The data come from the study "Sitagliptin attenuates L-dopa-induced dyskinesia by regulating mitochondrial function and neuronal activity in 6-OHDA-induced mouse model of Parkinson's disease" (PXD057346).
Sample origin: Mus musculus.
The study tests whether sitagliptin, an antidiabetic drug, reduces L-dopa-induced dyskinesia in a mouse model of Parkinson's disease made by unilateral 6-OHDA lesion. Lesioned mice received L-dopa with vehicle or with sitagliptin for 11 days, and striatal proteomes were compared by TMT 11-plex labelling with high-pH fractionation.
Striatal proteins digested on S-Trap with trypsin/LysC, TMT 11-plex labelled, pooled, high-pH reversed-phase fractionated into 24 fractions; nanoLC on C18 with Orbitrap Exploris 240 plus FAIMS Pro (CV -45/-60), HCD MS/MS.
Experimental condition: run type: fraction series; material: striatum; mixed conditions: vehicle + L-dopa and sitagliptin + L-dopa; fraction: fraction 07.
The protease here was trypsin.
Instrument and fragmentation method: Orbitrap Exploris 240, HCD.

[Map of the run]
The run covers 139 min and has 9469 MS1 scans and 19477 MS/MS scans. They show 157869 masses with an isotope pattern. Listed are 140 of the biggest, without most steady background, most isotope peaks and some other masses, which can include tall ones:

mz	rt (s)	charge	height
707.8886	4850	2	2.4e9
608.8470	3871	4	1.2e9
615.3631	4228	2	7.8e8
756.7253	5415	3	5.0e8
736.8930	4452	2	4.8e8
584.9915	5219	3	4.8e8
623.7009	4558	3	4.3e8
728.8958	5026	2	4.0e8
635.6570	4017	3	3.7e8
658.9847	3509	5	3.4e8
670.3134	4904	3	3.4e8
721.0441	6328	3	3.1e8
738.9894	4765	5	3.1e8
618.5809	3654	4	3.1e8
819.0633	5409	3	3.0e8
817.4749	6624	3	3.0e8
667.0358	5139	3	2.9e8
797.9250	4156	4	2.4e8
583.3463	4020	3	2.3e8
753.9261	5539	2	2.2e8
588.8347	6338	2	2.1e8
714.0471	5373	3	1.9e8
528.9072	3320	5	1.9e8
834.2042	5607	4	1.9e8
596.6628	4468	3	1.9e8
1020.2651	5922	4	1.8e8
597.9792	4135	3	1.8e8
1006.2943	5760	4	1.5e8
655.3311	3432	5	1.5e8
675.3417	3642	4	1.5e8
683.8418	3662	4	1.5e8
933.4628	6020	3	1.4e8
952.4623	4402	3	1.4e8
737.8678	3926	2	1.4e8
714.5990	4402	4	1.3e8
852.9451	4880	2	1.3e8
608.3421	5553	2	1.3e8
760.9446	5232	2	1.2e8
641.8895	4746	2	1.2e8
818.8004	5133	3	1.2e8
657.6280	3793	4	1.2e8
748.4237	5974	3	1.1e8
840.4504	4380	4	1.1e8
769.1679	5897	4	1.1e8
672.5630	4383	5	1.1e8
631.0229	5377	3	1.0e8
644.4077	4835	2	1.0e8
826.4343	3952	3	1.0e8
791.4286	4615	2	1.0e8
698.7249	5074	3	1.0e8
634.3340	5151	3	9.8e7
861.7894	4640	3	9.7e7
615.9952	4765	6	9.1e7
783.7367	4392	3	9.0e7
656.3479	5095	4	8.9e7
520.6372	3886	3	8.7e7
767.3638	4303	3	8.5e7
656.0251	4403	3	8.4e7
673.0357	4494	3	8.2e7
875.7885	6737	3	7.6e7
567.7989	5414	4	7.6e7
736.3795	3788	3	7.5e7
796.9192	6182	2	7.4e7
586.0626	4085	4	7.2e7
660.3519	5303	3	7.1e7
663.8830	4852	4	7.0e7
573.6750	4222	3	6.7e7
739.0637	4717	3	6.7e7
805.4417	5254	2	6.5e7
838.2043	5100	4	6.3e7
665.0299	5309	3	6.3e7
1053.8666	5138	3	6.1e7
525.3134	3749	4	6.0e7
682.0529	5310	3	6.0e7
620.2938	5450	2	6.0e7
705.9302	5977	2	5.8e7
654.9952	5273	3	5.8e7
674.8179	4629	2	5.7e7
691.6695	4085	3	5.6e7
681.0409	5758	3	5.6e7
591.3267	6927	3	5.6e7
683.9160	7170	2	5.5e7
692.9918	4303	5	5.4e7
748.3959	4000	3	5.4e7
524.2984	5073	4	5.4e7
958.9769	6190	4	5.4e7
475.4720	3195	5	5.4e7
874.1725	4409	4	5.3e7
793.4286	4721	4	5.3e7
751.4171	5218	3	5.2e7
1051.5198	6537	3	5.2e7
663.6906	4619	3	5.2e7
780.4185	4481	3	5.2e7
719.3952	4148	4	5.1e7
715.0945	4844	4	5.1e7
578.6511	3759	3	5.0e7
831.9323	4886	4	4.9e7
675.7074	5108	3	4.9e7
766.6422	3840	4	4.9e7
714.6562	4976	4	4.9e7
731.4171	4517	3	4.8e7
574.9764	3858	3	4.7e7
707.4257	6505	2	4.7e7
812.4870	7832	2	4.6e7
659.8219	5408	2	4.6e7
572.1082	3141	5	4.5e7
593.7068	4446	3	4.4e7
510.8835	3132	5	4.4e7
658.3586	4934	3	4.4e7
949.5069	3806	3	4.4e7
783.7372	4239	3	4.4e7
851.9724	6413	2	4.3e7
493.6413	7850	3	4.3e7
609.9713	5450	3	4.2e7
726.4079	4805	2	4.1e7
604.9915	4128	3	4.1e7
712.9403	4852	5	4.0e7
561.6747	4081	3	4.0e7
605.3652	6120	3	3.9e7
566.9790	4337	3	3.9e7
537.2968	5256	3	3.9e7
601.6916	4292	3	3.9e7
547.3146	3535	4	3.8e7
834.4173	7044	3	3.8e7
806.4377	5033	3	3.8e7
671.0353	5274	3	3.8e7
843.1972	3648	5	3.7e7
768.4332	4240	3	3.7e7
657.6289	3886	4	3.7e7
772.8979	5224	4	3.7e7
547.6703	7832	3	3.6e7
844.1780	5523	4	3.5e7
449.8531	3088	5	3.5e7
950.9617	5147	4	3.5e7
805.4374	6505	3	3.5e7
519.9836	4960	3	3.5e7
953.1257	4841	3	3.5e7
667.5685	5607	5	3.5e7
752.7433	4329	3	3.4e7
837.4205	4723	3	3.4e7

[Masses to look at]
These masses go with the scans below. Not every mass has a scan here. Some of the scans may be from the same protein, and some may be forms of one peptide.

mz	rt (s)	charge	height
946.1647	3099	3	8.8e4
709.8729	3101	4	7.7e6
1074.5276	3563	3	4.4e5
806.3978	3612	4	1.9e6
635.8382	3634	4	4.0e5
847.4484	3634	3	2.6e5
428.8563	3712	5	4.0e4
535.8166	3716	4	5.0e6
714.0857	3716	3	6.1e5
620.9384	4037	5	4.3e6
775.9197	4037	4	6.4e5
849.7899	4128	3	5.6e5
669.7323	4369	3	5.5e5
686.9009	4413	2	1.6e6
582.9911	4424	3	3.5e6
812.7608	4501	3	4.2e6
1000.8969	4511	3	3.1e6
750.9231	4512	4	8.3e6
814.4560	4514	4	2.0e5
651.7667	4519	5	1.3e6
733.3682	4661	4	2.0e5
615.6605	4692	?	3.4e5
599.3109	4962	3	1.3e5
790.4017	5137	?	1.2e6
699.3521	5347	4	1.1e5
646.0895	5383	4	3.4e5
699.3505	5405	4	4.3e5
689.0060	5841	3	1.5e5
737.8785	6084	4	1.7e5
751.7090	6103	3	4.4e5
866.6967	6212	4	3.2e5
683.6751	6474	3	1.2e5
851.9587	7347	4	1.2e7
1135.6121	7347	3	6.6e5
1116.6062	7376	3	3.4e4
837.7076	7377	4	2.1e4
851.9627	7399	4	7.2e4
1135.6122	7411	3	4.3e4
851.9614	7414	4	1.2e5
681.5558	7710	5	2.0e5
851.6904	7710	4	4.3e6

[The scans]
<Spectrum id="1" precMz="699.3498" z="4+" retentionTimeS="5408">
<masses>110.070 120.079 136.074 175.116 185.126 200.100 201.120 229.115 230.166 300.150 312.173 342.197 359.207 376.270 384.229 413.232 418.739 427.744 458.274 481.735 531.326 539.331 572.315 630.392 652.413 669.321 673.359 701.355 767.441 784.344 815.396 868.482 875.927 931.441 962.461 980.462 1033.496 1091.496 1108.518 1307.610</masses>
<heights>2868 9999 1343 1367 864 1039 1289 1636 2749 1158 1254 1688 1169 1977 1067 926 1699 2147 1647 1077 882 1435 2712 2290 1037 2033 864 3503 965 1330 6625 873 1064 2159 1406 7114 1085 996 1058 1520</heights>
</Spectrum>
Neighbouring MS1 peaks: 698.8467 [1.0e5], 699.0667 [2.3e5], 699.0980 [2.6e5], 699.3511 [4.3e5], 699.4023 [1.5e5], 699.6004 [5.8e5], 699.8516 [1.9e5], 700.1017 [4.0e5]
Proposed sequence: [+229.1629]-EVNENFAIDLIAQQPVN[+0.9840]EVEHR
ID confidence: 99%
Interpreted peaks: y1 175.116, y2 312.173, y5 669.321, y6 784.344, y8 980.462, y9 1108.518, y11 1307.610, b1 359.207, b2 458.274, b3 572.315, b4 701.355, b5 815.396, b6 962.461, b7 1033.496, y8-H2O++ 481.735, y9-NH3 1091.496, a4 673.359, AI internal 185.126, AQ internal 200.100, ID-CO internal 201.120, ID internal 229.115, AID internal 300.150, IDL internal 342.197, AIDL internal 413.232, imm H 110.070, imm F 120.079, intact tag 230.166

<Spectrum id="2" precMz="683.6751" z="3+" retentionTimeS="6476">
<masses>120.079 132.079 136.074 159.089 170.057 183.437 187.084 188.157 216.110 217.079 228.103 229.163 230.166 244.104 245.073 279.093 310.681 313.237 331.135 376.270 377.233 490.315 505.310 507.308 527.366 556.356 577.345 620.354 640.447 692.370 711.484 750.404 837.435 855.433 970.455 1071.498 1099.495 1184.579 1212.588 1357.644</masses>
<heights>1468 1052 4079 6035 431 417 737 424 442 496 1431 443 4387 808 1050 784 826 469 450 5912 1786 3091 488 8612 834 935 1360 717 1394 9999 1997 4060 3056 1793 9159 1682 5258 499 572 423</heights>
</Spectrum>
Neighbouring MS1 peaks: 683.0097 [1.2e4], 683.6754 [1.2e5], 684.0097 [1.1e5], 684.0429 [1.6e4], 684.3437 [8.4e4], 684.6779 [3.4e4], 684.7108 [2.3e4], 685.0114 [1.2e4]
Proposed sequence: [+229.1629]-FLSDYDELSGWMK[+229.1629]
ID confidence: 99%
Interpreted peaks: y1 376.270, y2 507.308, y4 750.404, y5 837.435, y9 1357.644, b1 377.233, b2 490.315, b3 577.345, b4 692.370, b5 855.433, b6 970.455, b7 1099.495, b8 1212.588, a7 1071.498, a8 1184.579, GW-CO internal 216.110, DE-CO internal 217.079, GW internal 244.104, DE internal 245.073, DY internal 279.093, SGW internal 331.135, imm F 120.079, imm Y 136.074, imm W 159.089, intact tag 230.166

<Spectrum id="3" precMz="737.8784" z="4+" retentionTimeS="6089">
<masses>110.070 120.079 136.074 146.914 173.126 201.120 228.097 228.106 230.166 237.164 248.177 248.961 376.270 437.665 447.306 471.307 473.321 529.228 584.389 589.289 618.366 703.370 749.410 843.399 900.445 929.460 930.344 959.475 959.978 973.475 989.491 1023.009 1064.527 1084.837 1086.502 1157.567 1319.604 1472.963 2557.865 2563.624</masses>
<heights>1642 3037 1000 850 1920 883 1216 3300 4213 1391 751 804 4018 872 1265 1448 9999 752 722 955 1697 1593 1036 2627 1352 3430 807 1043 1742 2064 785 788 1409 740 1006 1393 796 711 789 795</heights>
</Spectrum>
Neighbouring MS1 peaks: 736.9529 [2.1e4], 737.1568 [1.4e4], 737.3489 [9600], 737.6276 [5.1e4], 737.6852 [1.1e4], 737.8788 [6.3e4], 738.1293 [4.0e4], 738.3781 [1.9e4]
Proposed sequence: [+229.1629]-LQLDDDIDGEARDLFVTVDDPK[+229.1629] isolated at M+1
ID confidence: 90%
Interpreted peaks: y1 376.270, y2 473.321, y2++ 237.164, y4 703.370, b2 471.307, b3 584.389, b6 929.460, b8 1157.567, b13++ 843.399, b15++ 973.475, b16++ 1023.009, b17-H2O++ 1064.527, VT-CO internal 173.126, VT internal 201.120, imm F 120.079, intact tag 230.166

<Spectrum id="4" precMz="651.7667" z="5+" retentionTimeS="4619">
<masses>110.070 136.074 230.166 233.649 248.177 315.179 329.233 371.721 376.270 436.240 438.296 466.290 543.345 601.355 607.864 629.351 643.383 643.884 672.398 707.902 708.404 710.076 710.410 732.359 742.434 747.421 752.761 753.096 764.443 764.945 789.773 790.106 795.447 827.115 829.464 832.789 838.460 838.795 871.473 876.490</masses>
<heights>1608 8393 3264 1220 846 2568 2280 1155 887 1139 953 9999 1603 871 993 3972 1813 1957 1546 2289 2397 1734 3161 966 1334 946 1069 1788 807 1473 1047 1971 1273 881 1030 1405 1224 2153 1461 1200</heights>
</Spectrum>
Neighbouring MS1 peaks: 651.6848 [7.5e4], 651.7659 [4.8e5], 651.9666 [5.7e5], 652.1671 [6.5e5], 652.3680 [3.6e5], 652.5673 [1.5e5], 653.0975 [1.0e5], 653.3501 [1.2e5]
Proposed sequence: [+229.1629]-VHYLEQQNK[+229.1629]EIEAEIQALRQK[+229.1629]
ID confidence: 99%
Interpreted peaks: y1 376.270, y7++ 543.345, y8++ 607.864, y9++ 643.383, y10++ 707.902, y11++ 764.443, y14+++ 710.076, y15+++ 752.761, y16+++ 795.447, y17+++ 838.460, b1 329.233, b2 466.290, b2++ 233.649, b3 629.351, b3++ 315.179, b4 742.434, b4++ 371.721, b5 871.473, b5++ 436.240, a2 438.296, a3 601.355, imm H 110.070, imm Y 136.074, intact tag 230.166, y9++ isotope 643.884, y10++ isotope 708.404, y14+++ isotope 710.410, y15+++ isotope 753.096, y11++ isotope 764.945, y17+++ isotope 838.795

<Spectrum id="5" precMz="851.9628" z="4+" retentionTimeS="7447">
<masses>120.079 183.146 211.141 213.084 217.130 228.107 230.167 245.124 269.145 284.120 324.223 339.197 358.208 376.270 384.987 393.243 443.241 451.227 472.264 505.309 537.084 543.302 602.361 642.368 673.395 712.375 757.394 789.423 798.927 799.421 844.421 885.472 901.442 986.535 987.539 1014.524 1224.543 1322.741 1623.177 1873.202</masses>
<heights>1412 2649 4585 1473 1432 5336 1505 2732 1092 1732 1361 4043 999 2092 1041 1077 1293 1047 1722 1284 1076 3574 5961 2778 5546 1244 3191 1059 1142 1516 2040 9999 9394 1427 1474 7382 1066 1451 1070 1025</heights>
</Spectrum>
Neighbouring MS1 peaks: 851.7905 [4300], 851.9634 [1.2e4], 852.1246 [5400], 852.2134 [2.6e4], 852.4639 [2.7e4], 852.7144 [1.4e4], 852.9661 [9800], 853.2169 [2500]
Proposed sequence: [+229.1629]-GGQAVDSGIPLLSVSDPFIPLQVPDAPEK[+229.1629]
ID confidence: 90%
Interpreted peaks: y1 376.270, y2 505.309, y3 602.361, y4 673.395, y6 885.472, y6++ 443.241, y10 1322.741, b3 472.264, b4 543.302, b5 642.368, b6 757.394, b7 844.421, b8 901.442, b9 1014.524, a9 986.535, IP-CO internal 183.146, IP internal 211.141, DP internal 213.084, PF-CO internal 217.130, PF internal 245.124, PDA internal 284.120, IPL internal 324.223, PLQ internal 339.197, PFI internal 358.208, imm F 120.079, intact tag 230.167, a9 isotope 987.539

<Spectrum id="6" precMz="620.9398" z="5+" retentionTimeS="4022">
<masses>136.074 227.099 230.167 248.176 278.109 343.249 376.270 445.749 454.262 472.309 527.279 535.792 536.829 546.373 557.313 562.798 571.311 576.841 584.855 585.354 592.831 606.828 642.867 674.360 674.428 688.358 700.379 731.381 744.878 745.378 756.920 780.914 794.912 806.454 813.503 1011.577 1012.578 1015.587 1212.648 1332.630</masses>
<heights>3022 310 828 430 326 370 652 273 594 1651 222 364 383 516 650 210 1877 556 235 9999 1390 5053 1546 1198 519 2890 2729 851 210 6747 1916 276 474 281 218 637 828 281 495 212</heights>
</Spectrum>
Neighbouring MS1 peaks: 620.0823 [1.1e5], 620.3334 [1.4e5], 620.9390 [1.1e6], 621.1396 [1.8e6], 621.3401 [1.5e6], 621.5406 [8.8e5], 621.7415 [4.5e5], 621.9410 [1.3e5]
Proposed sequence: [+229.1629]-LHGVRDYAAYNVLDDPELRQGIK[+229.1629]
ID confidence: 99%
Interpreted peaks: y1 376.270, y3 546.373, y4 674.428, y6++ 472.309, y7++ 536.829, y8++ 585.354, y9++ 642.867, y10++ 700.379, y11++ 756.920, y12++ 806.454, b1 343.249, b6++ 454.262, b7++ 535.792, b8++ 571.311, b9 1212.648, b9++ 606.828, b10++ 688.358, b11++ 745.378, b12++ 794.912, y5-NH3 813.503, y8-NH3++ 576.841, b6-NH3++ 445.749, b7-NH3++ 527.279, b8-NH3++ 562.798, PE internal 227.099, YN internal 278.109, imm Y 136.074, intact tag 230.167

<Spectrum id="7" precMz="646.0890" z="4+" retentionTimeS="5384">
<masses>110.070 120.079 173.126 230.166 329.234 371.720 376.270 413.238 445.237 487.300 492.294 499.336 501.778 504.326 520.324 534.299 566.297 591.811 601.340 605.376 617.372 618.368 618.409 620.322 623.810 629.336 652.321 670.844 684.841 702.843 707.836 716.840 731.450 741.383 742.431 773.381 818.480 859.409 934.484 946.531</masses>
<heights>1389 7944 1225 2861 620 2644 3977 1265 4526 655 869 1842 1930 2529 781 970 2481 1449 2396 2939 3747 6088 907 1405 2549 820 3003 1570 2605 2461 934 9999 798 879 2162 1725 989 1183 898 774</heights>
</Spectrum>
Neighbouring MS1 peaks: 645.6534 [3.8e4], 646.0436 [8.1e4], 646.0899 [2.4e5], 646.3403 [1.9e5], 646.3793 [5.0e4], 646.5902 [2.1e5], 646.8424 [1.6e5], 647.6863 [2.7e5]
Proposed sequence: [+229.1629]-YVLHM[+15.9949]IEDGEIFASINQK[+229.1629]
ID confidence: 99%
Interpreted peaks: y1 376.270, y2 504.326, y3 618.368, y4 731.450, y5 818.480, b2 492.294, b3 605.376, b4 742.431, b4++ 371.720, b5++ 445.237, b6++ 501.778, b7++ 566.297, b8++ 623.810, b9++ 652.321, b10++ 716.840, b11++ 773.381, y2-NH3 487.300, y3-NH3 601.340, b10-H2O++ 707.836, imm H 110.070, imm F 120.079, intact tag 230.166

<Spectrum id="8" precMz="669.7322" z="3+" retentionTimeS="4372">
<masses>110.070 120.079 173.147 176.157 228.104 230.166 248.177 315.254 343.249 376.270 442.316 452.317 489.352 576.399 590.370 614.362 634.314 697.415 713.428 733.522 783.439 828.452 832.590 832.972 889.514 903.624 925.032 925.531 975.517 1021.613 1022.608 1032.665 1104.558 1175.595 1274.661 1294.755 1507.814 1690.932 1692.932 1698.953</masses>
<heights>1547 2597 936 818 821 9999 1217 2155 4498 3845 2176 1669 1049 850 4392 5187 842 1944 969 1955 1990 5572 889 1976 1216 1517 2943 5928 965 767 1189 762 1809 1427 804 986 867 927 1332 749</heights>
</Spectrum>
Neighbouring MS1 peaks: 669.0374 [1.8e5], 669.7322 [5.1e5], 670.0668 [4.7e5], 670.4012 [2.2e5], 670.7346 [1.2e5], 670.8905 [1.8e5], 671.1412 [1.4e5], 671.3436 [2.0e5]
Proposed sequence: [+229.1629]-LVGDVDFEAVK[+229.1629]K[+229.1629]
ID confidence: 99%
Interpreted peaks: y1 376.270, y2 733.522, y3 832.590, y4 903.624, y4++ 452.317, y5 1032.665, y6++ 590.370, y7 1294.755, y8++ 697.415, y10++ 783.439, y11++ 832.972, b1 343.249, b2 442.316, b4 614.362, b5 713.428, b6 828.452, b7 975.517, b8 1104.558, b9 1175.595, b10 1274.661, a1 315.254, imm F 120.079, intact tag 230.166

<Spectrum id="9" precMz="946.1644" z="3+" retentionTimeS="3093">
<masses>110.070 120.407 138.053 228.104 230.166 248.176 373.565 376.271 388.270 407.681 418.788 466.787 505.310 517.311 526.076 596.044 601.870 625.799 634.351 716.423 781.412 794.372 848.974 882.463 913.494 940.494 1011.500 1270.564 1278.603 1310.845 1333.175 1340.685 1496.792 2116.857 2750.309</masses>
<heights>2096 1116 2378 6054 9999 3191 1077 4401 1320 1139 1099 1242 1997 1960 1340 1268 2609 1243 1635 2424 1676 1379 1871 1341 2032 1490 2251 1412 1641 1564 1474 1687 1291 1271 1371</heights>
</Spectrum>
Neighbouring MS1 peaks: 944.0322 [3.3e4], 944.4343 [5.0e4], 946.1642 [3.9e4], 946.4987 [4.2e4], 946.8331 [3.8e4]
Proposed sequence: [+229.1629]-SVTVTQK[+229.1629]VEEHEETFEEK[+229.1629]
ID confidence: 90%
Interpreted peaks: y1 376.271, y2 505.310, y3 634.351, y4 781.412, y5 882.463, y6 1011.500, b3 517.311, b7++ 601.870, b11++ 848.974, b12++ 913.494, a2 388.270, prec-NH3+++ 940.494, imm H 110.070, intact tag 230.166

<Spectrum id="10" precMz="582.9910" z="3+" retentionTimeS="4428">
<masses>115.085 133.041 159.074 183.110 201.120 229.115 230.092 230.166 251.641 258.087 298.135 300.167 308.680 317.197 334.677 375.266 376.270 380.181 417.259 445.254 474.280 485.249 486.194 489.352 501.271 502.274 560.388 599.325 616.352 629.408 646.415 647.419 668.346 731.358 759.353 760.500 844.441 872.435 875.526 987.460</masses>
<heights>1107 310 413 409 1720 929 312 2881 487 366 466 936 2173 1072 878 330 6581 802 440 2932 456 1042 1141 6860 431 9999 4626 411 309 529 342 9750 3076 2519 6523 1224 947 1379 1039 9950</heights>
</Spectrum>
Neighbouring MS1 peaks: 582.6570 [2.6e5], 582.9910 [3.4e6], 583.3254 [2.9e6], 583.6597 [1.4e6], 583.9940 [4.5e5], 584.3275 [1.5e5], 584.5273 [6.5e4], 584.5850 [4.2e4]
Proposed sequence: [+229.1629]-SQGPC[+57.0215]LDISALK[+229.1629]
ID confidence: 99%
Interpreted peaks: y1 376.270, y2 489.352, y3 560.388, y4 647.419, y5 760.500, y6 875.526, b1 317.197, b2 445.254, b3 502.274, b4 599.325, b5 759.353, b6 872.435, b7 987.460, y4-H2O 629.408, b3-NH3 485.249, a2 417.259, a3 474.280, a5 731.358, a6 844.441, SA internal 159.074, IS-H2O internal 183.110, IS internal 201.120, LD internal 229.115, PC[+57.0215]-CO internal 230.092, PC[+57.0215] internal 258.087, PC[+57.0215]LD internal 486.194, imm C(cam) 133.041, intact tag 230.166

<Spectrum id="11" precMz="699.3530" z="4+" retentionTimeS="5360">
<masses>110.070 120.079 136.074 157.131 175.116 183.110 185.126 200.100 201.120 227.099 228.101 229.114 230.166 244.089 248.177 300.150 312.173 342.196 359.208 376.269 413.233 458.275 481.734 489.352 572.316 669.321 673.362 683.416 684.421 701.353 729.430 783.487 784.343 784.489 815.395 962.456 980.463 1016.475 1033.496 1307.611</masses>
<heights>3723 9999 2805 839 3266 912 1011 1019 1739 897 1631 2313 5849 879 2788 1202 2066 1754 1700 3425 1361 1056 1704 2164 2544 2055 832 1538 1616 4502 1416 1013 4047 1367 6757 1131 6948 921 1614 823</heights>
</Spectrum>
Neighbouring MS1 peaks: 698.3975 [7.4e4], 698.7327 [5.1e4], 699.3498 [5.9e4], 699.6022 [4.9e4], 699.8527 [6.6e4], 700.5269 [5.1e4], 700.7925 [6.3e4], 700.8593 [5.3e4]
The same precursor as scan 1. Recurring here: scan 1's b5, b7, y1, y2, y5, y6, y8 and y11.
Proposed sequence: [+229.1629]-EVNENFAIDLIAQQPVN[+0.9840]EVEHR
ID confidence: 99%
Interpreted peaks: y1 175.116, y2 312.173, y5 669.321, y6 784.343, y8 980.463, y11 1307.611, b1 359.208, b2 458.275, b3 572.316, b4 701.353, b5 815.395, b7 1033.496, y8-H2O 962.456, y8-H2O++ 481.734, b7-NH3 1016.475, a4 673.362, AI-CO internal 157.131, AI internal 185.126, AQ internal 200.100, ID-CO internal 201.120, ID internal 229.114, NE internal 244.089, AID internal 300.150, IDL internal 342.196, AIDL internal 413.233, imm H 110.070, imm F 120.079, intact tag 230.166

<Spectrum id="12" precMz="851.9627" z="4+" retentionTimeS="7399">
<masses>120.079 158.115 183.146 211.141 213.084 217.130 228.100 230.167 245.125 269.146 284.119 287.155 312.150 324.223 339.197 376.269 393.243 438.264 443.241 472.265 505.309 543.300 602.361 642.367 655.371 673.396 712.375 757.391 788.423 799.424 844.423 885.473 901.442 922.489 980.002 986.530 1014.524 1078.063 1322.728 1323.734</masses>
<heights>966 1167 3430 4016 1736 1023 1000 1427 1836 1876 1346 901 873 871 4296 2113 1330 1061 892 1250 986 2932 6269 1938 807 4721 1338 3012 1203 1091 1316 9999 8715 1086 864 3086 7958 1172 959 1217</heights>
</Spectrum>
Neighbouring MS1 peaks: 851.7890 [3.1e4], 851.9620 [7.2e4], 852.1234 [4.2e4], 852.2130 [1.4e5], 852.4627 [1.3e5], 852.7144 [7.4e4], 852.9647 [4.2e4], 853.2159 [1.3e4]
The same precursor as scan 5. Recurring here: scan 5's b9, y1, y2, y3, y4, y6, y6++ and y10.
Proposed sequence: [+229.1629]-GGQAVDSGIPLLSVSDPFIPLQVPDAPEK[+229.1629]
ID confidence: 99%
Interpreted peaks: y1 376.269, y2 505.309, y3 602.361, y4 673.396, y5 788.423, y6 885.473, y6++ 443.241, y10 1322.728, b3 472.265, b4 543.300, b5 642.367, b6 757.391, b7 844.423, b8 901.442, b9 1014.524, a9 986.530, IP-CO internal 183.146, IP internal 211.141, DP internal 213.084, PF-CO internal 217.130, PF internal 245.125, PDA internal 284.119, VPD internal 312.150, IPL internal 324.223, PLQ internal 339.197, PLQV internal 438.264, imm F 120.079, intact tag 230.167, y10 isotope 1323.734

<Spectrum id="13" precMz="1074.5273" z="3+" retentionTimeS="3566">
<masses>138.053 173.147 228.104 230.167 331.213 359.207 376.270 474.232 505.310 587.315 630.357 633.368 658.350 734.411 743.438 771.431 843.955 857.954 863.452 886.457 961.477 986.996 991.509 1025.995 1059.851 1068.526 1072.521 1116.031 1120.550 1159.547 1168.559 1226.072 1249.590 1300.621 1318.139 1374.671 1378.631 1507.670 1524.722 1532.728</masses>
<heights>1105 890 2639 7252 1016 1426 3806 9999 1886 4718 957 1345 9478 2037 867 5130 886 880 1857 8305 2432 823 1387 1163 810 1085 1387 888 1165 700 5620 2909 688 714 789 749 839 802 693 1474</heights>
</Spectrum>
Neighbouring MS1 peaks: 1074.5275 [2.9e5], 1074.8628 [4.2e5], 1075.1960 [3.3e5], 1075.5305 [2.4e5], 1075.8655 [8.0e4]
Proposed sequence: [+229.1629]-EDIAIN[+0.9840]GEVEGK[+229.1629]EEEEQETQEK[+229.1629]
ID confidence: 99%
Interpreted peaks: y1 376.270, y2 505.310, y3 633.368, y4 734.411, y5 863.452, y6 991.509, y7 1120.550, y8 1249.590, y9 1378.631, y10 1507.670, y12++ 961.477, y13++ 1025.995, y16++ 1168.559, y17++ 1226.072, y19++ 1318.139, y20++ 1374.671, b1 359.207, b2 474.232, b3 587.315, b4 658.350, b5 771.431, b6 886.457, b8 1072.521, b10 1300.621, b12++ 857.954, b14++ 986.996, b16++ 1116.031, y16-H2O++ 1159.547, a1 331.213, a4 630.357, a5 743.438, prec-H2O+++ 1068.526, intact tag 230.167

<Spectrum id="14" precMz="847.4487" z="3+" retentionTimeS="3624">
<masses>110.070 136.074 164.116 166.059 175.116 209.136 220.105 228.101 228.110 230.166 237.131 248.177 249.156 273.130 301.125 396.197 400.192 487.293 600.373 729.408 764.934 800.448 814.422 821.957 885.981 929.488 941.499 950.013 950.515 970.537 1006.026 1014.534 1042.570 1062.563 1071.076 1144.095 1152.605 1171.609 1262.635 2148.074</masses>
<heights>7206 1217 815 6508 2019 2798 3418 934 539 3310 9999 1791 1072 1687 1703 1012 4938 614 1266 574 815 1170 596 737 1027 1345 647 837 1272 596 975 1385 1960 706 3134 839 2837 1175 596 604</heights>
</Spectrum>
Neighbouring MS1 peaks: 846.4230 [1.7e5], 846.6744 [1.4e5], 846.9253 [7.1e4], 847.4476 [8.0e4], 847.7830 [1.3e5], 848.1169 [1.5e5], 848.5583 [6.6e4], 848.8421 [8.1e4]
Proposed sequence: VHYLEQQNK[+229.1629]EIEAEIQALR
ID confidence: 99%
Interpreted peaks: y1 175.116, y4 487.293, y5 600.373, y6 729.408, y7 800.448, y8 929.488, y9 1042.570, y10 1171.609, y11++ 764.934, y12++ 821.957, y13++ 885.981, y14++ 950.013, y15++ 1014.534, y16++ 1071.076, y17++ 1152.605, y18+++ 814.422, b2 237.131, b3 400.192, y14-NH3++ 941.499, y15-NH3++ 1006.026, y16-NH3++ 1062.563, y17-NH3++ 1144.095, a2 209.136, HY-CO internal 273.130, HY internal 301.125, imm H 110.070, imm Y 136.074, intact tag 230.166, y14++ isotope 950.515

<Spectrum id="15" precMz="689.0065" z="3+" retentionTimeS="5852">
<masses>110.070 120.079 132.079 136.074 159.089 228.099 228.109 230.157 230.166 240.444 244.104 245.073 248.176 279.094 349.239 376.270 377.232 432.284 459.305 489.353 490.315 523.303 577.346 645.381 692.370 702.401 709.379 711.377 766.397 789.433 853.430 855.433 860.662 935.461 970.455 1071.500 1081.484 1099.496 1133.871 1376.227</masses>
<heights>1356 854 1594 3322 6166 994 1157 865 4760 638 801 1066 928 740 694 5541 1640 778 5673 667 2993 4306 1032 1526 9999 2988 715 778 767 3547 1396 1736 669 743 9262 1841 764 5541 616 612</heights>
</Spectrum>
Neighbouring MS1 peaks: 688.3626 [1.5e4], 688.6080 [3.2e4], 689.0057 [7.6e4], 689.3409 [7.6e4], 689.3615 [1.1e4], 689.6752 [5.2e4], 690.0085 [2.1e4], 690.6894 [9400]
Relative to scan 2, this peptide measures about 15.99 Da heavier. Shared peaks include that scan's b1, b2, b3, b4, b5, b6, b7 and y1. Moved by the same mass: that scan's y2 to 523.303, y4 to 766.397, y5 to 853.430.
Proposed sequence: [+229.1629]-FLSDYDELSGWM[+15.9949]K[+229.1629]
ID confidence: 99%
Interpreted peaks: y1 376.270, y2 523.303, y3 709.379, y4 766.397, y5 853.430, b1 377.232, b2 490.315, b3 577.346, b4 692.370, b5 855.433, b6 970.455, b7 1099.496, y2-CH4SO 459.305, y3-CH4SO 645.381, y4-CH4SO 702.401, y5-CH4SO 789.433, b7-H2O 1081.484, a1 349.239, a7 1071.500, GW internal 244.104, DE internal 245.073, DY internal 279.094, imm F 120.079, imm Y 136.074, imm W 159.089, intact tag 230.166

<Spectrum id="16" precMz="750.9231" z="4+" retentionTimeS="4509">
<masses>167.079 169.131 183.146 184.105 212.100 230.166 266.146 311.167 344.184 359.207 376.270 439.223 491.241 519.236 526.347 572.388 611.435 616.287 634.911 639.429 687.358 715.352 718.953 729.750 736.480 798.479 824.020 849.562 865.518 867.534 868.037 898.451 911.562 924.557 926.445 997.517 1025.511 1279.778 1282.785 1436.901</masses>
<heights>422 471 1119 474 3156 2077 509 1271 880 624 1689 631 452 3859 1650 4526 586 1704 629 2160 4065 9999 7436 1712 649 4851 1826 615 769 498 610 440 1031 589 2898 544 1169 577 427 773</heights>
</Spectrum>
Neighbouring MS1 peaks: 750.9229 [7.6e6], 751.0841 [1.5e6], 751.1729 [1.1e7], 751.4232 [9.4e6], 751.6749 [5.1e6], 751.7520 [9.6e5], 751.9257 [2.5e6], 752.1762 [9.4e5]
Proposed sequence: [+229.1629]-EC[+57.0215]PVPNVQNSPIPAK[+229.1629]LPEPVK[+229.1629]
ID confidence: 99%
Interpreted peaks: y1 376.270, y3 572.388, y5 798.479, y6 911.562, y7++ 634.911, y9 1436.901, y9++ 718.953, y11++ 824.020, y12++ 867.534, y13++ 924.557, b1 359.207, b2 519.236, b3 616.287, b4 715.352, b6 926.445, b7 1025.511, a2 491.241, a4 687.358, a6 898.451, a7 997.517, PN-CO internal 184.105, PN internal 212.100, VPN internal 311.167, PNVQ internal 439.223, PAK[+229.1629] internal 526.347, IPAK[+229.1629] internal 639.429, PIPAK[+229.1629] internal 736.480, PIPAK[+229.1629]L internal 849.562, PAK[+229.1629]LPE internal 865.518, intact tag 230.166, y12++ isotope 868.037

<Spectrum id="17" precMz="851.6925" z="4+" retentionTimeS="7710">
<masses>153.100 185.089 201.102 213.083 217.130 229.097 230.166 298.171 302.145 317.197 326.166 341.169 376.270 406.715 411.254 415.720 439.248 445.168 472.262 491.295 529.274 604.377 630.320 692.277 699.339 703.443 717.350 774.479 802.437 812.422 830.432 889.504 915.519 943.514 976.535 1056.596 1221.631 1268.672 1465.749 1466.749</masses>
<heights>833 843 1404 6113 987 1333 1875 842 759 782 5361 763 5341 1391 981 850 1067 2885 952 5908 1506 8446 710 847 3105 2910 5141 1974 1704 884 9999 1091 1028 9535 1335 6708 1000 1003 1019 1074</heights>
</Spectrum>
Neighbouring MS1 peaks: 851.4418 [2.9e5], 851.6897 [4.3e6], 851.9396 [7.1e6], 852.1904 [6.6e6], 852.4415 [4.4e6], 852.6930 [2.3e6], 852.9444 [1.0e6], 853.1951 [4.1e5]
Proposed sequence: [+229.1629]-SPDTSLLLPDLLPMTDPFGSTSDAVIDK[+229.1629]
ID confidence: 99%
Interpreted peaks: y1 376.270, y2 491.295, y3 604.377, y4 703.443, y5 774.479, y6 889.504, y7 976.535, y10 1221.631, y12 1465.749, b1 317.197, b3 529.274, b4 630.320, b5 717.350, b6 830.432, b7 943.514, b8 1056.596, b10 1268.672, b5-H2O 699.339, b6-H2O 812.422, a6 802.437, a7 915.519, PD-CO internal 185.089, PM-CO internal 201.102, PD internal 213.083, PM internal 229.097, PFG internal 302.145, LPD internal 326.166, LLPD internal 439.248, PMTD internal 445.168, intact tag 230.166, y12 isotope 1466.749

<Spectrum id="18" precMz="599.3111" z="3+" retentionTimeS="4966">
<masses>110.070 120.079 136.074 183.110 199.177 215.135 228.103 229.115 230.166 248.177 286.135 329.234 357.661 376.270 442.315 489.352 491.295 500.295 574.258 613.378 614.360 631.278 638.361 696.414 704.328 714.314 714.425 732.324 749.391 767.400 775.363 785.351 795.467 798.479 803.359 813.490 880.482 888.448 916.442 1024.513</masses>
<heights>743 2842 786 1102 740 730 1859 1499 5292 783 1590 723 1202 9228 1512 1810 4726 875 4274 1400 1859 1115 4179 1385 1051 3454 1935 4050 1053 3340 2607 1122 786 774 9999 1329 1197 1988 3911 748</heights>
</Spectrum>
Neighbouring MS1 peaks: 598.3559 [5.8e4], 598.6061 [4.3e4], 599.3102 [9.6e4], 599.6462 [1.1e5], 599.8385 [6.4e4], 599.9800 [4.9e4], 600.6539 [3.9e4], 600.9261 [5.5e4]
Proposed sequence: [+229.1629]-DNN[+0.9840]GTALLEFDK[+229.1629]
ID confidence: 90%
Could also be: [+229.1629]-DN[+0.9840]NGTALLEFDK[+229.1629] (prob. 10%)
These differ only in where the modification sits.
Interpreted peaks (best match): y1 376.270, y2 491.295, y3 638.361, y4 767.400, y5 880.482, b3 574.258, b4 631.278, b5 732.324, b6 803.359, b7 916.442, y4-H2O 749.391, b5-H2O 714.314, b6-H2O 785.351, a5 704.328, a6 775.363, a7 888.448, imm F 120.079, intact tag 230.166

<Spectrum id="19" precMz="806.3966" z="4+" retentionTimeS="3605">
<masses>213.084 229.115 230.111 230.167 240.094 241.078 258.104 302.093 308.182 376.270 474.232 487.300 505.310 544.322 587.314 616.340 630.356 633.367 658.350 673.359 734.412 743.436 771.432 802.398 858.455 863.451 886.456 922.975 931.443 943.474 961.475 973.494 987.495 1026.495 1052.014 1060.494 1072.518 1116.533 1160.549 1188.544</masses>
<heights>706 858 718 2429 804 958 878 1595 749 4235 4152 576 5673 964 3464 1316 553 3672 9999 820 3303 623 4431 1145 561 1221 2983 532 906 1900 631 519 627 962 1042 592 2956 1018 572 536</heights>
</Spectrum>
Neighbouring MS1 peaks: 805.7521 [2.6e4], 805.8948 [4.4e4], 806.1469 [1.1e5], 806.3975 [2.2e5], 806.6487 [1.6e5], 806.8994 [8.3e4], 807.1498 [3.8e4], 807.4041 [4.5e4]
Proposed sequence: [+229.1629]-EDIAIN[+0.9840]GEVEGK[+229.1629]EEEEQETQEK[+229.1629] isolated at M+1
ID confidence: 85%
Could also be: other (prob. 15%)
Interpreted peaks: y1 376.270, y2 505.310, y3 633.367, y4 734.412, y5 863.451, y12++ 961.475, b2 474.232, b3 587.314, b4 658.350, b5 771.432, b6 886.456, b7 943.474, b8 1072.518, y2-H2O 487.300, y3-NH3 616.340, y3-H2O++ 308.182, y6-H2O 973.494, a4 630.356, a5 743.436, DI internal 229.115, TQ internal 230.111, EQ-H2O internal 240.094, EQ internal 258.104, N[+0.9840]GE internal 302.093, EGK[+229.1629] internal 544.322, EGK[+229.1629]E internal 673.359, intact tag 230.167

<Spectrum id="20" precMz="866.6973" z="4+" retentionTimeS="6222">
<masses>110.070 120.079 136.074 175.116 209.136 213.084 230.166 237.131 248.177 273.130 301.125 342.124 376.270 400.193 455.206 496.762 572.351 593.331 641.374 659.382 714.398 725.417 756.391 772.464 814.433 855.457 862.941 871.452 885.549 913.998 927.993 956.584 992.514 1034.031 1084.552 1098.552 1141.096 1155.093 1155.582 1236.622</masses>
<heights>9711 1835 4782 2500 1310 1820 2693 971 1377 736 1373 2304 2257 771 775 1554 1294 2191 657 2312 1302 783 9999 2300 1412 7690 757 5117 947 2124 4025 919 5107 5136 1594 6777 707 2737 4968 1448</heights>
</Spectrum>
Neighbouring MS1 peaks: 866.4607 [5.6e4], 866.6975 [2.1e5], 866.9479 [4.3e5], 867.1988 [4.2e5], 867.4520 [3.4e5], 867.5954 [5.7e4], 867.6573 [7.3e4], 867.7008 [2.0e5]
Proposed sequence: [+229.1629]-TAGLSLLAEERQENLPDEIYHVYSFALR
ID confidence: 99%
Interpreted peaks: y1 175.116, y5 593.331, y6 756.391, y7 855.457, y8 992.514, y8++ 496.762, y9 1155.582, b4 572.351, b5 659.382, b6 772.464, b7 885.549, b8 956.584, b13++ 814.433, b14++ 871.452, b15++ 927.993, b17++ 1034.031, b18++ 1098.552, b19++ 1155.093, b20++ 1236.622, b5-H2O 641.374, b14-NH3++ 862.941, HV-CO internal 209.136, PD internal 213.084, HV internal 237.131, YH-CO internal 273.130, YH internal 301.125, PDE internal 342.124, YHV internal 400.193, LPDE internal 455.206, imm H 110.070, imm F 120.079, imm Y 136.074, intact tag 230.166

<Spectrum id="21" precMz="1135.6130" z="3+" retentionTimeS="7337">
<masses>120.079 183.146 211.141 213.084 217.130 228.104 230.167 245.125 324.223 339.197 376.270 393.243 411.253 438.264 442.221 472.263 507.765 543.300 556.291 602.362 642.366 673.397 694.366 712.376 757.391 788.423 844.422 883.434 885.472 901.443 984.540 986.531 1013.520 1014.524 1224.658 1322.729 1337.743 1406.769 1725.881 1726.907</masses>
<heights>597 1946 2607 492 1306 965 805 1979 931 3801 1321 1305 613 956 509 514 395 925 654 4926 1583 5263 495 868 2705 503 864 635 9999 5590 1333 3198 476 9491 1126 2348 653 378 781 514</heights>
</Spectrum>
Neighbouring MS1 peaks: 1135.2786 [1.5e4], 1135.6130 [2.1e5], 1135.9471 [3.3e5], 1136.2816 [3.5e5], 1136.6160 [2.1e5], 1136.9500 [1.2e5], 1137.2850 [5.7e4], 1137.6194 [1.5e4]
The same neutral mass as scan 12, at another charge. Shared peaks include scan 12's b8, b9, y1, y3, y4, y5, y6 and y10.
Proposed sequence: [+229.1629]-GGQAVDSGIPLLSVSDPFIPLQVPDAPEK[+229.1629]
ID confidence: 99%
Interpreted peaks: y1 376.270, y3 602.362, y4 673.397, y5 788.423, y6 885.472, y7 984.540, y10 1322.729, b3 472.263, b4 543.300, b5 642.366, b6 757.391, b7 844.422, b8 901.443, b9 1014.524, b11 1224.658, b12 1337.743, b16 1725.881, b8-H2O 883.434, b13-H2O 1406.769, a9 986.531, IP-CO internal 183.146, IP internal 211.141, DP internal 213.084, PF-CO internal 217.130, PF internal 245.125, IPL internal 324.223, PLQ internal 339.197, PLLS internal 411.253, PLQV internal 438.264, imm F 120.079, intact tag 230.167

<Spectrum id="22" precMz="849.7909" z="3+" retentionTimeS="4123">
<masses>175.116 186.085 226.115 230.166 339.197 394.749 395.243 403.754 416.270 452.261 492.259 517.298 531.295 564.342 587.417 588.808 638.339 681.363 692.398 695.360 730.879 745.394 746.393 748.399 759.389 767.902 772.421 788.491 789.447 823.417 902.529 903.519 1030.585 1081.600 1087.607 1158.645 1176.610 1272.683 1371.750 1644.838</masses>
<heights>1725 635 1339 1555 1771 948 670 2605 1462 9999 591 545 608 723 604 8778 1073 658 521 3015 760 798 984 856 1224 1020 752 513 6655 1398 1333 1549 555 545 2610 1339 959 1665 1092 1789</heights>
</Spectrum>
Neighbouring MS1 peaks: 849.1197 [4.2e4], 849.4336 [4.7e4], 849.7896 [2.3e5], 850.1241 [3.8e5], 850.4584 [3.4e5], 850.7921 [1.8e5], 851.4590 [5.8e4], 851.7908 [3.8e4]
Proposed sequence: [+229.1629]-K[+229.1629]SNN[+0.9840]GTDVNAGQIPQLLYR
ID confidence: 99%
Interpreted peaks: y1 175.116, y4 564.342, y5 692.398, y6 789.447, y7 902.529, y8 1030.585, y9 1087.607, y10 1158.645, y11 1272.683, y12 1371.750, y15 1644.838, b1 587.417, b3 788.491, b3++ 394.749, b4 903.519, b4++ 452.261, b6++ 531.295, b7 1176.610, b7++ 588.808, b8++ 638.339, b9++ 695.360, b10++ 730.879, b11++ 759.389, b12++ 823.417, y6-NH3 772.421, NA internal 186.085, PQ internal 226.115, QIP internal 339.197, intact tag 230.166

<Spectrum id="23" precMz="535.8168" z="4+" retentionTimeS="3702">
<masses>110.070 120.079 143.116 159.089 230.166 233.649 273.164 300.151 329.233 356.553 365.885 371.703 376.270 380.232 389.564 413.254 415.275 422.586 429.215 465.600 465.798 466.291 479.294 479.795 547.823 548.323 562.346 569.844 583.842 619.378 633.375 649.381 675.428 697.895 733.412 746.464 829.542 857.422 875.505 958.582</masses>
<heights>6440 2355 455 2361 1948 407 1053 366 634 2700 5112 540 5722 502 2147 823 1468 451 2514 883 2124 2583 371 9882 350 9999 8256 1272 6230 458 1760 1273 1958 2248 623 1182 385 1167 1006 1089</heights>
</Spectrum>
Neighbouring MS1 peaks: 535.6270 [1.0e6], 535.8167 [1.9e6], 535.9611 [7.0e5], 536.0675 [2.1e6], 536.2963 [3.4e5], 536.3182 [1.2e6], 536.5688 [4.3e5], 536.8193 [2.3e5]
Proposed sequence: [+229.1629]-K[+229.1629]LEEHAVEALWK[+229.1629]
ID confidence: 99%
Interpreted peaks: y1 376.270, y2 562.346, y3 675.428, y4 746.464, y5 875.505, b3 829.542, b3++ 415.275, b4 958.582, b4++ 479.795, b5++ 548.323, b5+++ 365.885, b6++ 583.842, b6+++ 389.564, b7++ 633.375, b7+++ 422.586, b8++ 697.895, b8+++ 465.600, b9++ 733.412, y2-NH3++ 273.164, AVE internal 300.151, imm H 110.070, imm W 159.089, intact tag 230.166

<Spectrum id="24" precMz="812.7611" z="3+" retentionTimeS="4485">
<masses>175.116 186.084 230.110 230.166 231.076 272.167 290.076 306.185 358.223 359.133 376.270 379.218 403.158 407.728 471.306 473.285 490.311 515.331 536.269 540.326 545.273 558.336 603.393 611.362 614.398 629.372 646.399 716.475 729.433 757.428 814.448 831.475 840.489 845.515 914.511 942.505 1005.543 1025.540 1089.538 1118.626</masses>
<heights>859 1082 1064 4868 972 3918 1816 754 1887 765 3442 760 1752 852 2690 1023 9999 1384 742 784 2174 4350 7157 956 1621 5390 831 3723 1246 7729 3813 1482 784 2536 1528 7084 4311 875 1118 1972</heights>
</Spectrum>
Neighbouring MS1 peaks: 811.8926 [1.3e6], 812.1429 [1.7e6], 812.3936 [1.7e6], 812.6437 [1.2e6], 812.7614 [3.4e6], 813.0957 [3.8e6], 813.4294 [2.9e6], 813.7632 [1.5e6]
Proposed sequence: [+229.1629]-QLSAQGQM[+15.9949]TQLC[+57.0215]ELINK[+229.1629]
ID confidence: 99%
Interpreted peaks: y1 376.270, y2 490.311, y3 603.393, y4 716.475, y5 845.515, y6 1005.543, y7 1118.626, b1 358.223, b2 471.306, b3 558.336, b4 629.372, b5 757.428, b6 814.448, b7 942.505, b8 1089.538, y2-NH3 473.285, b3-H2O 540.326, b4-H2O 611.362, b8-CH4SO 1025.540, a5 729.433, a7 914.511, QG internal 186.084, TQ internal 230.110, C[+57.0215]E internal 290.076, LC[+57.0215]E internal 403.158, intact tag 230.166

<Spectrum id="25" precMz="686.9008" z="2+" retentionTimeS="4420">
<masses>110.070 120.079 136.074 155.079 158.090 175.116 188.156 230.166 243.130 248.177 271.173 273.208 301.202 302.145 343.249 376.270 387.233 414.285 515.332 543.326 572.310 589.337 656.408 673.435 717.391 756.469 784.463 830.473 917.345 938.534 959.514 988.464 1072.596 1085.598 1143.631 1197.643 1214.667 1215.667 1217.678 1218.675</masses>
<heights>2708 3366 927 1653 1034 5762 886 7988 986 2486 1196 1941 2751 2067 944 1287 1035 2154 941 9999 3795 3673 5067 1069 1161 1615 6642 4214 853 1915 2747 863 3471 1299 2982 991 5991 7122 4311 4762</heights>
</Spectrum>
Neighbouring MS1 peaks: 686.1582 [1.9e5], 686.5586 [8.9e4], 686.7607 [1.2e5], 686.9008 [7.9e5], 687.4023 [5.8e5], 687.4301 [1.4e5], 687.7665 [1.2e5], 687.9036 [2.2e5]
Proposed sequence: [+229.1629]-ALEIQPGFIR
ID confidence: 99%
Interpreted peaks: y1 175.116, y5 589.337, y6 717.391, y7 830.473, y8 959.514, y9 1072.596, b1 301.202, b2 414.285, b3 543.326, b4 656.408, b5 784.463, b7 938.534, b8 1085.598, y1-NH3 158.090, y2-NH3 271.173, y5-NH3 572.310, a1 273.208, a3 515.332, a5 756.469, PG internal 155.079, LE internal 243.130, PGF internal 302.145, imm F 120.079, intact tag 230.166

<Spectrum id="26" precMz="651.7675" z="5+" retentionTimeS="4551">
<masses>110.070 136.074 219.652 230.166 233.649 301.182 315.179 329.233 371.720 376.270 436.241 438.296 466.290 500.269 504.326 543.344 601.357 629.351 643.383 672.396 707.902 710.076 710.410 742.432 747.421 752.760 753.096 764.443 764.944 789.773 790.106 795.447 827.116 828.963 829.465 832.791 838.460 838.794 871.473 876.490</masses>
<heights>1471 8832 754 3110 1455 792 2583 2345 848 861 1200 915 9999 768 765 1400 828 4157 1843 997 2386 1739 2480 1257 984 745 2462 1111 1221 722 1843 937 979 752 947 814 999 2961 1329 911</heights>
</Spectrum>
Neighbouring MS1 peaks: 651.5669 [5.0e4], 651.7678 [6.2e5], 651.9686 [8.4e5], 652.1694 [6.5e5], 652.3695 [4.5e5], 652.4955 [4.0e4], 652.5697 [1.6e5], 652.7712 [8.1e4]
The same precursor as scan 4. Recurring here: that scan's y7++, y9++, y10++, y11++, y14+++, y15+++, y16+++ and y17+++.
Proposed sequence: [+229.1629]-VHYLEQQNK[+229.1629]EIEAEIQALRQK[+229.1629]
ID confidence: 99%
Interpreted peaks: y1 376.270, y2 504.326, y7++ 543.344, y9++ 643.383, y10++ 707.902, y11++ 764.443, y12++ 828.963, y14+++ 710.076, y15+++ 752.760, y16+++ 795.447, y17+++ 838.460, b1 329.233, b2 466.290, b2++ 233.649, b3 629.351, b3++ 315.179, b4 742.432, b4++ 371.720, b5 871.473, b5++ 436.241, b6++ 500.269, a2 438.296, a3 601.357, imm H 110.070, imm Y 136.074, intact tag 230.166, y14+++ isotope 710.410, y11++ isotope 764.944, y12++ isotope 829.465

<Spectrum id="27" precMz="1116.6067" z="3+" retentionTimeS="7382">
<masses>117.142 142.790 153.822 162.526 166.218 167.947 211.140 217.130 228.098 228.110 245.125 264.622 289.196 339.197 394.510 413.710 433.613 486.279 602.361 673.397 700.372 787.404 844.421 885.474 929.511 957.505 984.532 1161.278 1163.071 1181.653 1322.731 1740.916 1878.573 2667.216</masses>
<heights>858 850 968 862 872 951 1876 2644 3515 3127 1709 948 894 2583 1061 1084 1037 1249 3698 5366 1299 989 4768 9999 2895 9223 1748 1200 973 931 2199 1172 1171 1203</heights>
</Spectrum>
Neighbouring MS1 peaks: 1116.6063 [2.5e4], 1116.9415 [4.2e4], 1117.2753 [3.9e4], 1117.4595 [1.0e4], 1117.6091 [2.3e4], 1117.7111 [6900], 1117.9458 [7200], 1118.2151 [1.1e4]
Against scan 21, the neutral mass is about 57.02 Da lighter. The peaks in common include scan 21's y3, y4, y6, y7 and y10. Shifted by that mass: scan 21's b4 to 486.279 (b3 here), b6 to 700.372 (b5 here), b7 to 787.404 (b6 here), b8 to 844.421 (b7 here), b9 to 957.505 (b8 here).
Proposed sequence: [+229.1629]-GQAVDSGIPLLSVSDPFIPLQVPDAPEK[+229.1629]
ID confidence: 90%
Interpreted peaks: y3 602.361, y4 673.397, y6 885.474, y7 984.532, y10 1322.731, b3 486.279, b5 700.372, b6 787.404, b7 844.421, b8 957.505, a8 929.511, IP internal 211.140, PF-CO internal 217.130, PF internal 245.125, PLQ internal 339.197

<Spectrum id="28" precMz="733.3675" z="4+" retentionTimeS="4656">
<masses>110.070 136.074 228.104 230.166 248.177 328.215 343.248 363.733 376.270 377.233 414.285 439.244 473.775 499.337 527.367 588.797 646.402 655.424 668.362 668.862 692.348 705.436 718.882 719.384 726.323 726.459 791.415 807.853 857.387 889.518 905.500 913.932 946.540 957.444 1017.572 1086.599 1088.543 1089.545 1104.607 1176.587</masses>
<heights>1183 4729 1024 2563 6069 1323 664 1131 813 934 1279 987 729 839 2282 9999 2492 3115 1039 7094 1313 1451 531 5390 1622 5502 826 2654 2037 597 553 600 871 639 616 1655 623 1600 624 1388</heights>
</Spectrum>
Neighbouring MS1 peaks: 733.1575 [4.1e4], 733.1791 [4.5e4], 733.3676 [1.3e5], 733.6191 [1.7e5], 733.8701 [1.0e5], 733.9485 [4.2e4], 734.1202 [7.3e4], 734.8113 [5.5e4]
Proposed sequence: [+229.1629]-LAIQAYGASIVYC[+57.0215]DPSDESREK[+229.1629]
ID confidence: 99%
Interpreted peaks: y1 376.270, y5++ 439.244, y8 1176.587, y8++ 588.797, y10++ 726.323, y11++ 807.853, y12++ 857.387, y13++ 913.932, y14++ 957.444, b1 343.248, b2 414.285, b3 527.367, b4 655.424, b5 726.459, b6 889.518, b7 946.540, b8 1017.572, b9 1104.607, b9-H2O 1086.599, imm Y 136.074, intact tag 230.166

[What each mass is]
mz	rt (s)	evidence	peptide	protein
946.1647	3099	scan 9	[+229.1629]-SVTVTQK[+229.1629]VEEHEETFEEK[+229.1629]	Nefm
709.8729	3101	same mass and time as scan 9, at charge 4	[+229.1629]-SVTVTQK[+229.1629]VEEHEETFEEK[+229.1629]	Nefm
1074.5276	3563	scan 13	[+229.1629]-EDIAIN[+0.9840]GEVEGK[+229.1629]EEEEQETQEK[+229.1629]	Nefm
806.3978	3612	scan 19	[+229.1629]-EDIAIN[+0.9840]GEVEGK[+229.1629]EEEEQETQEK[+229.1629] isolated at M+1	Nefm
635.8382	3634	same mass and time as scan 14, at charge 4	VHYLEQQNK[+229.1629]EIEAEIQALR	Nefm
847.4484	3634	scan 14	VHYLEQQNK[+229.1629]EIEAEIQALR	Nefm
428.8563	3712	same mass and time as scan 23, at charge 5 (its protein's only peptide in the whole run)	[+229.1629]-K[+229.1629]LEEHAVEALWK[+229.1629]	Tsc2 (rests on one peptide)
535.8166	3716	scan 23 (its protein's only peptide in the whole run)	[+229.1629]-K[+229.1629]LEEHAVEALWK[+229.1629]	Tsc2 (rests on one peptide)
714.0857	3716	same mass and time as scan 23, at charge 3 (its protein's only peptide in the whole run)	[+229.1629]-K[+229.1629]LEEHAVEALWK[+229.1629]	Tsc2 (rests on one peptide)
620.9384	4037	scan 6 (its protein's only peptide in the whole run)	[+229.1629]-LHGVRDYAAYNVLDDPELRQGIK[+229.1629]	Glrx5 (rests on one peptide)
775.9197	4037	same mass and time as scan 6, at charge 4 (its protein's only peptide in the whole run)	[+229.1629]-LHGVRDYAAYNVLDDPELRQGIK[+229.1629]	Glrx5 (rests on one peptide)
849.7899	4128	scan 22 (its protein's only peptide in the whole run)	[+229.1629]-K[+229.1629]SNN[+0.9840]GTDVNAGQIPQLLYR	Mycbp2 (rests on one peptide)
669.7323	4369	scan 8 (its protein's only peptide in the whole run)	[+229.1629]-LVGDVDFEAVK[+229.1629]K[+229.1629]	Mthfd2l (rests on one peptide)
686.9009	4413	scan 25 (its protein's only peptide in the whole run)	[+229.1629]-ALEIQPGFIR	Pex5l (rests on one peptide)
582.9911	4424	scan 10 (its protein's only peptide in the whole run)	[+229.1629]-SQGPC[+57.0215]LDISALK[+229.1629]	Fmnl1 (rests on one peptide)
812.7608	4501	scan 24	[+229.1629]-QLSAQGQM[+15.9949]TQLC[+57.0215]ELINK[+229.1629]	Cops3
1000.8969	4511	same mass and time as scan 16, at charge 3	[+229.1629]-EC[+57.0215]PVPNVQNSPIPAK[+229.1629]LPEPVK[+229.1629]	Aak1
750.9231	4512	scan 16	[+229.1629]-EC[+57.0215]PVPNVQNSPIPAK[+229.1629]LPEPVK[+229.1629]	Aak1
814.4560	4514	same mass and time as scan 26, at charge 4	[+229.1629]-VHYLEQQNK[+229.1629]EIEAEIQALRQK[+229.1629]	Nefm
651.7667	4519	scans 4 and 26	[+229.1629]-VHYLEQQNK[+229.1629]EIEAEIQALRQK[+229.1629]	Nefm
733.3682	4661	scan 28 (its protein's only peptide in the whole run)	[+229.1629]-LAIQAYGASIVYC[+57.0215]DPSDESREK[+229.1629]	Srr (rests on one peptide)
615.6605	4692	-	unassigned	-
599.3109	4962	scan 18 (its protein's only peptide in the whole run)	[+229.1629]-DNN[+0.9840]GTALLEFDK[+229.1629] (site uncertain)	Inpp5a (rests on one peptide)
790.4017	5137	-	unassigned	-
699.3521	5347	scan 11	[+229.1629]-EVNENFAIDLIAQQPVN[+0.9840]EVEHR	Ndufs6
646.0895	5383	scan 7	[+229.1629]-YVLHM[+15.9949]IEDGEIFASINQK[+229.1629]	Cops3
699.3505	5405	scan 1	[+229.1629]-EVNENFAIDLIAQQPVN[+0.9840]EVEHR	Ndufs6
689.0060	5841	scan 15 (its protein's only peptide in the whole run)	[+229.1629]-FLSDYDELSGWM[+15.9949]K[+229.1629]	Spta1 (rests on one peptide)
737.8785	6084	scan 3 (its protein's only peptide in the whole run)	[+229.1629]-LQLDDDIDGEARDLFVTVDDPK[+229.1629] isolated at M+1	Snx30 (rests on one peptide)
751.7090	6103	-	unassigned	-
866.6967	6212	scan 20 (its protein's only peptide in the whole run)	[+229.1629]-TAGLSLLAEERQENLPDEIYHVYSFALR	Ntmt1 (rests on one peptide)
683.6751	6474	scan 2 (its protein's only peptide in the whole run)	[+229.1629]-FLSDYDELSGWMK[+229.1629]	Spta1 (rests on one peptide)
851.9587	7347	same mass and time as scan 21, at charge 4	[+229.1629]-GGQAVDSGIPLLSVSDPFIPLQVPDAPEK[+229.1629]	Aak1
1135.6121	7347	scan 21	[+229.1629]-GGQAVDSGIPLLSVSDPFIPLQVPDAPEK[+229.1629]	Aak1
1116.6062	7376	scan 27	[+229.1629]-GQAVDSGIPLLSVSDPFIPLQVPDAPEK[+229.1629]	Aak1
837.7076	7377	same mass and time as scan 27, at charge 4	[+229.1629]-GQAVDSGIPLLSVSDPFIPLQVPDAPEK[+229.1629]	Aak1
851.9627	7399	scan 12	[+229.1629]-GGQAVDSGIPLLSVSDPFIPLQVPDAPEK[+229.1629]	Aak1
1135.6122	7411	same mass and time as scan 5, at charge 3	[+229.1629]-GGQAVDSGIPLLSVSDPFIPLQVPDAPEK[+229.1629]	Aak1
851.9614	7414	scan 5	[+229.1629]-GGQAVDSGIPLLSVSDPFIPLQVPDAPEK[+229.1629]	Aak1
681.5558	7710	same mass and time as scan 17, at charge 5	[+229.1629]-SPDTSLLLPDLLPMTDPFGSTSDAVIDK[+229.1629]	Aak1
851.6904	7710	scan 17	[+229.1629]-SPDTSLLLPDLLPMTDPFGSTSDAVIDK[+229.1629]	Aak1

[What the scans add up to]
- Scans 4, 9, 13, 14, 19 and 26: 4 peptides of Neurofilament medium polypeptide (Nefm, P08553). These scans cover residues 117-137, 730-751 and 808-825 of its 848 residues.
- Scans 5, 12, 16, 17, 21 and 27: 4 peptides of AP2-associated protein kinase 1 (Aak1, Q3UHJ0). These scans cover residues 318-338, 760-788 and 795-822 of its 959 residues.
- Scans 7 and 24: 2 peptides of COP9 signalosome complex subunit 3 (Cops3, O88543). These scans cover residues 14-30 and 337-354 of its 423 residues.